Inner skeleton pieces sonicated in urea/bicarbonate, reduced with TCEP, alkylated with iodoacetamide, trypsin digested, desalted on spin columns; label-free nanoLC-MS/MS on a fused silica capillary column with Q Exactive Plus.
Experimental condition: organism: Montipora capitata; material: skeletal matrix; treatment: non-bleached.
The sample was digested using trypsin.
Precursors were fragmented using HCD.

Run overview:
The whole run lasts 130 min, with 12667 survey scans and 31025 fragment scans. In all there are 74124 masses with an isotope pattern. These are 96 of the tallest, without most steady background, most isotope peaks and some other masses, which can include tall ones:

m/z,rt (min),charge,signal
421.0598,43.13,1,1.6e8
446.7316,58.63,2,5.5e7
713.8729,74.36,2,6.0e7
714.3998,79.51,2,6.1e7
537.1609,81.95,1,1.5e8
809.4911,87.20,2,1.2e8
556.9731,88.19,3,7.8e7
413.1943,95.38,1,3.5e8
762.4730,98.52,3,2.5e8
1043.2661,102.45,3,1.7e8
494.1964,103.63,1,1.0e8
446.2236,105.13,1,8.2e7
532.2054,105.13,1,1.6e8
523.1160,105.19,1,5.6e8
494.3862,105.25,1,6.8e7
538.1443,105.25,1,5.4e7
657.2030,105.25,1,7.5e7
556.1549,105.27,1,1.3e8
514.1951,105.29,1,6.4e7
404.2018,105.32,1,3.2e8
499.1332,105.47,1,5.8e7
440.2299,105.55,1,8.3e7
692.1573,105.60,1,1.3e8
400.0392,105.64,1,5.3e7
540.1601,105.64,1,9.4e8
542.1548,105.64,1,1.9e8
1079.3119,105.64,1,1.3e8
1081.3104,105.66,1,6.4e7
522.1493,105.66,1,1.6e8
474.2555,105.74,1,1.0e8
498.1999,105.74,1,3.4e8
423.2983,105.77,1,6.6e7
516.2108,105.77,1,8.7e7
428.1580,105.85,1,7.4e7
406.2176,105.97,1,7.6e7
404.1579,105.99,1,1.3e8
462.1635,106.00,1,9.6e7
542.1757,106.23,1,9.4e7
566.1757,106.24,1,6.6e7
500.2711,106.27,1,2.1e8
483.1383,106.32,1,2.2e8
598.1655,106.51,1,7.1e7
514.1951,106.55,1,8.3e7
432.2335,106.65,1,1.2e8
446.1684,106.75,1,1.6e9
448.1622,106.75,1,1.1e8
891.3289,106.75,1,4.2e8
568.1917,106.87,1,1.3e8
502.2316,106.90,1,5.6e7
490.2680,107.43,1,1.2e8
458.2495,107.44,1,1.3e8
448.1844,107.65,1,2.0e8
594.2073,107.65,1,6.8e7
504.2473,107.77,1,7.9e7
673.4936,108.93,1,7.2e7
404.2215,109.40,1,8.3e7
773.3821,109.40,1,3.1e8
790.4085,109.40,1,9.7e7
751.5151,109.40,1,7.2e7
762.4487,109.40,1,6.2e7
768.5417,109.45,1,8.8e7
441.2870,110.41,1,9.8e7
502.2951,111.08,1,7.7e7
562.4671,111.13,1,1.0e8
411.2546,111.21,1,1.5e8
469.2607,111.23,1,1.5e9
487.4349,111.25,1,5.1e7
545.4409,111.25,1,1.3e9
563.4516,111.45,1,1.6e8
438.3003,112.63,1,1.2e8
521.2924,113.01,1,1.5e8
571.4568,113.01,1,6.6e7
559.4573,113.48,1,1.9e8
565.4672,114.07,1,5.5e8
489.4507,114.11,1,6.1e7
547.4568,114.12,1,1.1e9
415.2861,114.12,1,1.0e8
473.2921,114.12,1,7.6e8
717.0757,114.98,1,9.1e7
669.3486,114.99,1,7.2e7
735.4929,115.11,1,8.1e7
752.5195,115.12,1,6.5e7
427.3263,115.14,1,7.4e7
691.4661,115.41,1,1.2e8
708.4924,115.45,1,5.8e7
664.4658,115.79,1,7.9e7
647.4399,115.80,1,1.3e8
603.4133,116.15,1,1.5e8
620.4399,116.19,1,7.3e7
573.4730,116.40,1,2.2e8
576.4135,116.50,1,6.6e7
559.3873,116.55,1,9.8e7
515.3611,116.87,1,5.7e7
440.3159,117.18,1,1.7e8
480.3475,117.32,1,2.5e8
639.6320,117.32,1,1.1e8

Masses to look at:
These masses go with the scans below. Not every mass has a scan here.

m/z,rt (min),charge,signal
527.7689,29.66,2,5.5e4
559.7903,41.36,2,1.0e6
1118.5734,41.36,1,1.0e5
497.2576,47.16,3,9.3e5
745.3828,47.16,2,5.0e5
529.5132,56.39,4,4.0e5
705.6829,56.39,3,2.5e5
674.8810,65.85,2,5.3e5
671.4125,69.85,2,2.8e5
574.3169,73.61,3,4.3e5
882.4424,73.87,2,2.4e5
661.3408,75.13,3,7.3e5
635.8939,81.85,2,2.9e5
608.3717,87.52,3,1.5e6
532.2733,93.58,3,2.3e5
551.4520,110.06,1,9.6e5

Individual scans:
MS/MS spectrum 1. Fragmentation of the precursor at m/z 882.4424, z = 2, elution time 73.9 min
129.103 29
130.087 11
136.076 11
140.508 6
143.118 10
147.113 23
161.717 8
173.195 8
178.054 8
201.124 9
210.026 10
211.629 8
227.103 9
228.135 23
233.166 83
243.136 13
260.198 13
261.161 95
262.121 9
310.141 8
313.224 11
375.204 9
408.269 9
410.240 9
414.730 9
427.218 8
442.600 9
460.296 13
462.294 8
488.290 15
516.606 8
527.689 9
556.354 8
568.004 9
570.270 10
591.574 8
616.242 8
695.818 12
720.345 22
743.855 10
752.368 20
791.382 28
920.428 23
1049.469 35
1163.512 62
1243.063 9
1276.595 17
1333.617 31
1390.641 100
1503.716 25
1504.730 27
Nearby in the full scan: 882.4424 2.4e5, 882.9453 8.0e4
Interpreted peaks: 147.113 y1, 260.198 y2, 720.345 y6, 791.382 y7, 920.428 y8, 1049.469 y9, 1163.512 y10, 1276.595 y11, 1333.617 y12, 1390.641 y13, 695.818 y13(2+), 1503.716 y14, 752.368 y14(2+), 261.161 b2, 488.290 b5, 129.103 y1-H2O, 130.087 y1-NH3, 743.855 y14-NH3(2+), 233.166 a2, 460.296 a5, 228.135 int LN, 375.204 int FIGG, 1504.730 y14 M+1
Best match: LFIGGLNEEASEEDIK, probability 0.99

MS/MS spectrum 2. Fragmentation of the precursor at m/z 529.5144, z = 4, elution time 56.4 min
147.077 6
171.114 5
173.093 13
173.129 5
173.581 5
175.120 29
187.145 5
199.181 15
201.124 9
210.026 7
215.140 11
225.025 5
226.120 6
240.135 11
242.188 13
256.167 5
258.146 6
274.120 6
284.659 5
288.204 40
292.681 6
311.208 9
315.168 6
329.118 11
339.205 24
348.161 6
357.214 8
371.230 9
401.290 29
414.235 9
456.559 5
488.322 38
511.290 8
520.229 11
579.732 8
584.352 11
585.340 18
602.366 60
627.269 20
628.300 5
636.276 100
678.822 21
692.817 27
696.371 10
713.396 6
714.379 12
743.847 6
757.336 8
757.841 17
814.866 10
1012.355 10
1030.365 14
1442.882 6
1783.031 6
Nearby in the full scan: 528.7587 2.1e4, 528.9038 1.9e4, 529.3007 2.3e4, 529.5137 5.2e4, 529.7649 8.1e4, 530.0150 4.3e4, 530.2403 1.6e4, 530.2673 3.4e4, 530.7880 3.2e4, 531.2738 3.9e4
Interpreted peaks: 175.120 y1, 288.204 y2, 401.290 y3, 488.322 y4, 602.366 y5, 242.188 b2, 371.230 b3, 636.276 b11(2+), 692.817 b12(2+), 757.336 b13(2+), 584.352 y5-H2O, 585.340 y5-NH3, 292.681 y5-H2O(2+), 713.396 y6-H2O, 714.379 y6-NH3, 414.235 y7-NH3(2+), 627.269 b11-H2O(2+), 173.129 int SL-CO, 201.124 int SL, 240.135 int KE-H2O, 258.146 int KE, 315.168 int NSL
Best match: LKETEDEHSSDLENSLIR, probability 0.99

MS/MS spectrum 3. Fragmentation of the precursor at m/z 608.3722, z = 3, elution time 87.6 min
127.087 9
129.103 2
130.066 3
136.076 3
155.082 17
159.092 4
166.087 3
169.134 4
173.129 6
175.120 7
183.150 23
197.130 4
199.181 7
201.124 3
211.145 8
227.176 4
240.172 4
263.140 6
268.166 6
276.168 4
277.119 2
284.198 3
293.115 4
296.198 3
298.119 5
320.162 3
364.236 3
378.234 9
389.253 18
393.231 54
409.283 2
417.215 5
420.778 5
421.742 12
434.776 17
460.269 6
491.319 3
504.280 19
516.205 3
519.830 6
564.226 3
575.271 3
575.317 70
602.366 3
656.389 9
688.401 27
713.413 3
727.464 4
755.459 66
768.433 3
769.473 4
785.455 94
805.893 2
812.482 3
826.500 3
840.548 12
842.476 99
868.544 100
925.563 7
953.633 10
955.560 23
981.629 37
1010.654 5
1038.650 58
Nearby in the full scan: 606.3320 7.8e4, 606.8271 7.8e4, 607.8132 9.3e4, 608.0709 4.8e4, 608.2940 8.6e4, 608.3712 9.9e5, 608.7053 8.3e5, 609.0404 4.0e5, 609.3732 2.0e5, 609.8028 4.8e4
Interpreted peaks: 175.120 y1, 276.168 y2, 389.253 y3, 504.280 y4, 575.317 y5, 688.401 y6, 785.455 y7, 393.231 y7(2+), 842.476 y8, 421.742 y8(2+), 955.560 y9, 460.269 b4, 656.389 b6, 755.459 b7, 378.234 b7(2+), 868.544 b8, 434.776 b8(2+), 981.629 b9, 491.319 b9(2+), 1038.650 b10, 519.830 b10(2+), 768.433 y7-NH3, 727.464 a7, 840.548 a8, 953.633 a9, 1010.654 a10, 602.366 parent-H2O(3+), 127.087 int GP-CO, 155.082 int GP, 169.134 int PV-CO, 183.150 int PI-CO, 197.130 int PV, 199.181 int LL-CO, 211.145 int PI, 227.176 int LL, 268.166 int LGP, 284.198 int LLG, 296.198 int PVV, 409.283 int PVVL
Best match: GFVRPVVLLGPIADITR, probability 0.99

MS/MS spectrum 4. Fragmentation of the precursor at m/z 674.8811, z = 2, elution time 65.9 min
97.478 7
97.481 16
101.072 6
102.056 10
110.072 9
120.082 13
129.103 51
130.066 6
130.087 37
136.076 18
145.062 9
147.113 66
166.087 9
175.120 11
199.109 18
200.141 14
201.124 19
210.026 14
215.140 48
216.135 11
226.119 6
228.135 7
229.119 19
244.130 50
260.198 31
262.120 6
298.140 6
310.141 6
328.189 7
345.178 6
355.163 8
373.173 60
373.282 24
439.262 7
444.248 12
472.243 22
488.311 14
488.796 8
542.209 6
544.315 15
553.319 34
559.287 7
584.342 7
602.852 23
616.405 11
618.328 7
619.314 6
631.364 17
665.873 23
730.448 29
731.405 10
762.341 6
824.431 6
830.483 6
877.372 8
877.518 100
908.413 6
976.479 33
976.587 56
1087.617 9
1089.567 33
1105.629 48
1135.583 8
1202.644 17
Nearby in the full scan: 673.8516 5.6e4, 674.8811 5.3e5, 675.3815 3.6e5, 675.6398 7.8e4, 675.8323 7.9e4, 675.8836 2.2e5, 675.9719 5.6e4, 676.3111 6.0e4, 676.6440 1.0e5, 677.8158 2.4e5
Interpreted peaks: 147.113 y1, 260.198 y2, 373.282 y3, 488.311 y4, 616.405 y5, 730.448 y6, 877.518 y7, 439.262 y7(2+), 976.587 y8, 488.796 y8(2+), 1105.629 y9, 553.319 y9(2+), 602.852 y10(2+), 631.364 y11(2+), 145.062 b2, 244.130 b3, 373.173 b4, 472.243 b5, 619.314 b6, 976.479 b9, 1089.567 b10, 1202.644 b11, 129.103 y1-H2O, 130.087 y1-NH3, 1087.617 y9-H2O, 544.315 y9-H2O(2+), 226.119 b3-H2O, 355.163 b4-H2O, 216.135 a3, 345.178 a4, 444.248 a5, 665.873 parent-H2O(2+), 201.124 int VE-CO, 229.119 int VE, 262.120 int FN, 328.189 int VEV, 102.056 imm. E, 120.082 imm. F
Best match: SGVEVFNKDLLK, probability 0.99

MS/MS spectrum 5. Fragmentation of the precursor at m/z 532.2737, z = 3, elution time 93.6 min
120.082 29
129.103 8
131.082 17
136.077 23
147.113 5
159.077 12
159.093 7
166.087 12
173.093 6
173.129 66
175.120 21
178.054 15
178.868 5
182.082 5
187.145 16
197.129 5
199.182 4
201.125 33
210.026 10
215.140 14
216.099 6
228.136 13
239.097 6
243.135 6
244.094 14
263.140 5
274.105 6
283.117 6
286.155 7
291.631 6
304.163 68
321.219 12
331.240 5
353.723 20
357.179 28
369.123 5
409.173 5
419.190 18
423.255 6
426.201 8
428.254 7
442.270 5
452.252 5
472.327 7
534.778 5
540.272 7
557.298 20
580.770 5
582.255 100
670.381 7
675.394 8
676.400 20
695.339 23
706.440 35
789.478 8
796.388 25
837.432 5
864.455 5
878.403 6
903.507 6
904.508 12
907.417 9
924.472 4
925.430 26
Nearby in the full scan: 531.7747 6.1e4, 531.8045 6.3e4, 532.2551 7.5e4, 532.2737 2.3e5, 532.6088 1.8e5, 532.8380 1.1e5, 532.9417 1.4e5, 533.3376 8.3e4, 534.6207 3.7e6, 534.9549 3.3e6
Interpreted peaks: 175.120 y1, 304.163 y2, 419.190 y3, 582.255 y4, 291.631 y4(2+), 695.339 y5, 796.388 y6, 925.430 y7, 201.125 b2, 428.254 b4, 557.298 b5, 670.381 b6, 286.155 y2-H2O, 283.117 y4-NH3(2+), 907.417 y7-H2O, 540.272 b5-NH3, 173.129 a2, 187.145 int TI-CO, 197.129 int TI-H2O, 215.140 int TI, 216.099 int NE-CO, 228.136 int IN, 243.135 int EI, 244.094 int NE, 357.179 int INE, 136.077 imm. Y
Best match: SLINEIETIYDER, probability 0.99

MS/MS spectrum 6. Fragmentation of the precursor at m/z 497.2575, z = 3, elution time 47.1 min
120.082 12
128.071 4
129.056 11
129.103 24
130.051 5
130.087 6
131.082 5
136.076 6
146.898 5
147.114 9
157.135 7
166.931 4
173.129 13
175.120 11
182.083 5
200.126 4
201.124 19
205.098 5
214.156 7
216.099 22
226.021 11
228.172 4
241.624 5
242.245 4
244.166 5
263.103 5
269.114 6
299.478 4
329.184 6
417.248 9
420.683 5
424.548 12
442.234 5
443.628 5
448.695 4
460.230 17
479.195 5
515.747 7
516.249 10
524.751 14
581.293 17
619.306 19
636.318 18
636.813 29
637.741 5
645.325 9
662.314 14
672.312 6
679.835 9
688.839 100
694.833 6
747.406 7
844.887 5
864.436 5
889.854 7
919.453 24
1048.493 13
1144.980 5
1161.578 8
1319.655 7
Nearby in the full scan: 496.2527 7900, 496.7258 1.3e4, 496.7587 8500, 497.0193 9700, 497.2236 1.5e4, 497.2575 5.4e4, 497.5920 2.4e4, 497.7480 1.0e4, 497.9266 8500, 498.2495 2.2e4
Interpreted peaks: 175.120 y1, 662.314 y6, 919.453 y8, 460.230 y8(2+), 1048.493 y9, 524.751 y9(2+), 1161.578 y10, 581.293 y10(2+), 645.325 y11(2+), 688.839 y12(2+), 201.124 b2, 329.184 b3, 515.747 y9-H2O(2+), 636.318 y11-H2O(2+), 636.813 y11-NH3(2+), 679.835 y12-H2O(2+), 173.129 a2, 216.099 int SQ
Best match: ISQIEKEDDVGTR, probability 0.99

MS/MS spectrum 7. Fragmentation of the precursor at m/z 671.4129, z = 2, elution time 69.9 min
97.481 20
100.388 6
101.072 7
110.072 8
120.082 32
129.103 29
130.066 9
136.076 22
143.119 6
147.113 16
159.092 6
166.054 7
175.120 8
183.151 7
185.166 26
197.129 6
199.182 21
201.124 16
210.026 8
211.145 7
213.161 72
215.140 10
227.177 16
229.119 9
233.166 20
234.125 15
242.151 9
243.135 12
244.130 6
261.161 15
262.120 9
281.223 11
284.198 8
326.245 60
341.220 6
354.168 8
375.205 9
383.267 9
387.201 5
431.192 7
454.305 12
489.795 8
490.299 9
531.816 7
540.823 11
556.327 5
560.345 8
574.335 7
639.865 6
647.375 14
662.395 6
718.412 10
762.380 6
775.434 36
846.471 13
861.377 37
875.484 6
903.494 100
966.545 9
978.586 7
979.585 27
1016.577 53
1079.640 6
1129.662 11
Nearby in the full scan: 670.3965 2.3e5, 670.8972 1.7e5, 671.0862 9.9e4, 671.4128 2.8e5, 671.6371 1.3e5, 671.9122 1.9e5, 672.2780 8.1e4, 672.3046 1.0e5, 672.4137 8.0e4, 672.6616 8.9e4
Interpreted peaks: 147.113 y1, 560.345 y6, 718.412 y8, 775.434 y9, 846.471 y10, 903.494 y11, 1016.577 y12, 1129.662 y13, 213.161 b2, 326.245 b3, 129.103 y1-H2O, 201.124 y2-NH3, 556.327 y13-H2O(2+), 185.166 a2, 197.129 int IT-H2O, 199.182 int LI-CO, 215.140 int IT, 227.177 int LI, 242.151 int LGA, 244.130 int TAA, 284.198 int ILG
Best match: VLILGAGSAGITAAK, probability 0.98

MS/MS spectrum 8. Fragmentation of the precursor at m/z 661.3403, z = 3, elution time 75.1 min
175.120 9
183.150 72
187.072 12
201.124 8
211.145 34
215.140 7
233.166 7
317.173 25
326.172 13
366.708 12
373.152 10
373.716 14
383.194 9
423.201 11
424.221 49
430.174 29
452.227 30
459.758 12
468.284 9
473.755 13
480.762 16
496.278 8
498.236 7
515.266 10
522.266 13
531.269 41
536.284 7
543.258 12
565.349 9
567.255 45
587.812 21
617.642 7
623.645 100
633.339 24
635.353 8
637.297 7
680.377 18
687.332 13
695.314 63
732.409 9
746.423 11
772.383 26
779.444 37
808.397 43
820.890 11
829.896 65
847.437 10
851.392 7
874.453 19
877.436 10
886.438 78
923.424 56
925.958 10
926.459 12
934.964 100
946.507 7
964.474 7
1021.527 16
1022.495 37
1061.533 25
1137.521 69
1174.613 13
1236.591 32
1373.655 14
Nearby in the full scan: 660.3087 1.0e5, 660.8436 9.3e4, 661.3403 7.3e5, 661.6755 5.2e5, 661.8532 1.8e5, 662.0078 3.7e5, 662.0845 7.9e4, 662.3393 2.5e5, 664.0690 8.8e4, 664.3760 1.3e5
Interpreted peaks: 175.120 y1, 452.227 y3, 567.255 y4, 695.314 y5, 808.397 y6, 923.424 y7, 1022.495 y8, 1137.521 y9, 1236.591 y10, 1373.655 y11, 687.332 y11(2+), 772.383 y13(2+), 829.896 y14(2+), 886.438 y15(2+), 934.964 y16(2+), 623.645 y16(3+), 211.145 b2, 496.278 b5, 746.423 b7, 373.716 b7(2+), 480.762 b9(2+), 1174.613 b11, 587.812 b11(2+), 820.890 y14-H2O(2+), 877.436 y15-H2O(2+), 925.958 y16-H2O(2+), 926.459 y16-NH3(2+), 635.353 b12-H2O(2+), 183.150 a2, 468.284 a5, 326.172 int PID, 383.194 int PIDG, 423.201 int DGLH, 633.339 int PIDGLH
Best match: IPIDGLHVDVDLQDNYR, probability 0.99

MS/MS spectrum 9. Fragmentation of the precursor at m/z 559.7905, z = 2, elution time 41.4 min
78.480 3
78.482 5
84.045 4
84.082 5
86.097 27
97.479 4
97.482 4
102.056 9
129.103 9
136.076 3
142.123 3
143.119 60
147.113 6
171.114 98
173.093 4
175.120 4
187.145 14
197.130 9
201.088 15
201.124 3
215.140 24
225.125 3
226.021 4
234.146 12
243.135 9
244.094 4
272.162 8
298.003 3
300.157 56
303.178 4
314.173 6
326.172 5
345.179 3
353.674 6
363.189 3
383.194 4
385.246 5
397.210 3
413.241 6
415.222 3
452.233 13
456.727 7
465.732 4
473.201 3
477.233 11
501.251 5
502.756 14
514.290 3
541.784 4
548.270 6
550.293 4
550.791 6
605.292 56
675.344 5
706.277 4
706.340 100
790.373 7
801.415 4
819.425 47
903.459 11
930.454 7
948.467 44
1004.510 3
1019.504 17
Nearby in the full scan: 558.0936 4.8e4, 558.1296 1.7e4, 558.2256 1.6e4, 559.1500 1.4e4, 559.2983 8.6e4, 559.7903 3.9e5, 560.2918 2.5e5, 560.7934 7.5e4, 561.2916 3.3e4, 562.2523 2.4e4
Interpreted peaks: 147.113 y1, 234.146 y2, 363.189 y3, 706.340 y6, 353.674 y6(2+), 819.425 y7, 948.467 y8, 1019.504 y9, 171.114 b2, 300.157 b3, 413.241 b4, 129.103 y1-H2O, 345.179 y3-H2O, 801.415 y7-H2O, 930.454 y8-H2O, 465.732 y8-H2O(2+), 501.251 y9-H2O(2+), 143.119 a2, 272.162 a3, 385.246 a4, 550.791 parent-H2O(2+), 173.093 int AQ(+0.98)-CO, 201.088 int AQ(+0.98), 215.140 int Q(+0.98)L-CO, 243.135 int Q(+0.98)L, 314.173 int AQ(+0.98)L, 473.201 int QQSE, 84.045 imm. E-H2O, 84.082 imm. K-NH3, 86.097 imm. L/I, 102.056 imm. E
Best match: VAQ(+0.98)LQQSESK, probability 0.99

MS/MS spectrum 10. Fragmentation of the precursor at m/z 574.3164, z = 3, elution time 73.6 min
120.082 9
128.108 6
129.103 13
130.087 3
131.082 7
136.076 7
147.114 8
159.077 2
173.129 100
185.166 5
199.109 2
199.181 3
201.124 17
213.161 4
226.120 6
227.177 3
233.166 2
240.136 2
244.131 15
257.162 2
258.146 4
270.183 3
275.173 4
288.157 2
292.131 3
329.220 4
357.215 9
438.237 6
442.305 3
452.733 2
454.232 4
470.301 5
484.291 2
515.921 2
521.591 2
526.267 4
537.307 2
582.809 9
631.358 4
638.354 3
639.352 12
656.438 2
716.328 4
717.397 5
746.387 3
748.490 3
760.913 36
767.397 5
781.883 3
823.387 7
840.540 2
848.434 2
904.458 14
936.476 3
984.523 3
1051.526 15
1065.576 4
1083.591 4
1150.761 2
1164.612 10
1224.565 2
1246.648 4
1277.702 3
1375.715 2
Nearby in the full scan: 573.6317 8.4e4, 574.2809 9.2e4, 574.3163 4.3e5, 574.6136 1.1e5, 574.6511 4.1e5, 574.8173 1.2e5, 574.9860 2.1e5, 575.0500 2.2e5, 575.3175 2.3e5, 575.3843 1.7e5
Interpreted peaks: 147.114 y1, 275.173 y2, 438.237 y3, 537.307 y4, 638.354 y5, 767.397 y6, 904.458 y7, 452.733 y7(2+), 1051.526 y8, 526.267 y8(2+), 1164.612 y9, 582.809 y9(2+), 1277.702 y10, 639.352 y10(2+), 717.397 y12(2+), 760.913 y13(2+), 201.124 b2, 288.157 b3, 1083.591 b10, 129.103 y1-H2O, 130.087 y1-NH3, 257.162 y2-H2O, 258.146 y2-NH3, 1065.576 b10-H2O, 173.129 a2, 185.166 int VI-CO, 199.181 int IL-CO, 213.161 int VI, 226.120 int SGV-H2O, 227.177 int IL, 244.131 int SGV, 270.183 int GVI, 292.131 int YQ, 357.215 int ISGV, 120.082 imm. F, 136.076 imm. Y
Best match: SISGVILFHETVYQK, probability 0.99

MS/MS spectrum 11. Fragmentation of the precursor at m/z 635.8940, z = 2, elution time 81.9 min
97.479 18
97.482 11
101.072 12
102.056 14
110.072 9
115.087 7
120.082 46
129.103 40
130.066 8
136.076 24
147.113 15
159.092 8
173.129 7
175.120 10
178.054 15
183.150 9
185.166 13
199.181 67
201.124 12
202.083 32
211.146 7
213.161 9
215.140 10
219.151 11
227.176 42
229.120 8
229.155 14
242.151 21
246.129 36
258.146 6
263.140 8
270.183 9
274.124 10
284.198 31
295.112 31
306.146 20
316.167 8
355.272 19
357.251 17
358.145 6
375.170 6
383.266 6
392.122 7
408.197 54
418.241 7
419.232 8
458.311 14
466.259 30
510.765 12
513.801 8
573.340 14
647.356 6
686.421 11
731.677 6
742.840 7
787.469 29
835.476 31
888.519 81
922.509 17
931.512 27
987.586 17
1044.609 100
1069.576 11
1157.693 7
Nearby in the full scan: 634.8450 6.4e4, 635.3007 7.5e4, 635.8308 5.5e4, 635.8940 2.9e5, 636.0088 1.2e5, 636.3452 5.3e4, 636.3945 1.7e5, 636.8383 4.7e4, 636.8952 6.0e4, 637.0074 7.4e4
Interpreted peaks: 458.311 y4, 573.340 y5, 686.421 y6, 787.469 y7, 888.519 y8, 987.586 y9, 1044.609 y10, 1157.693 y11, 227.176 b2, 284.198 b3, 383.266 b4, 513.801 y10-H2O(2+), 199.181 a2, 355.272 a4, 258.146 int GVT, 270.183 int LGV
Best match: ILGVTTLDIVRA, probability 0.99

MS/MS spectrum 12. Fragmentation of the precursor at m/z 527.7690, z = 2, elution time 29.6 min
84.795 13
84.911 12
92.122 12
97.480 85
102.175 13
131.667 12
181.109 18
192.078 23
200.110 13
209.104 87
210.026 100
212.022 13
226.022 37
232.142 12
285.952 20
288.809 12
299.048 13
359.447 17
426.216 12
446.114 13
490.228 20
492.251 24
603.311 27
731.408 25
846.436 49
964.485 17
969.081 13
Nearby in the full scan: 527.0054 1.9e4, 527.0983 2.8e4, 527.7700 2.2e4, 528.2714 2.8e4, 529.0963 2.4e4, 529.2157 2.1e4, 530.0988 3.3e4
Interpreted peaks: 232.142 y2, 490.228 y4, 603.311 y5, 731.408 y6, 846.436 y7, 492.251 y8(2+), 209.104 b2, 181.109 a2
Best match: AHDKLEEGR, probability 0.99

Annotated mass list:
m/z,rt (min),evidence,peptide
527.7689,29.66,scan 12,AHDKLEEGR
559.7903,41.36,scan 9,VAQ(+0.98)LQQSESK
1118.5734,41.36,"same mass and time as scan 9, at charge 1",VAQ(+0.98)LQQSESK
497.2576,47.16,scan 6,ISQIEKEDDVGTR
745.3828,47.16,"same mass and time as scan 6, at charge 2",ISQIEKEDDVGTR
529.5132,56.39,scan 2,LKETEDEHSSDLENSLIR
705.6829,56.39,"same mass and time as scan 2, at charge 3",LKETEDEHSSDLENSLIR
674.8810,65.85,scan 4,SGVEVFNKDLLK
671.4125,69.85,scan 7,VLILGAGSAGITAAK
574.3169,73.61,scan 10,SISGVILFHETVYQK
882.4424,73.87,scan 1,LFIGGLNEEASEEDIK
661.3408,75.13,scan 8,IPIDGLHVDVDLQDNYR
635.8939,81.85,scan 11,ILGVTTLDIVRA
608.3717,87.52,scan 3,GFVRPVVLLGPIADITR
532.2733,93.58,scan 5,SLINEIETIYDER
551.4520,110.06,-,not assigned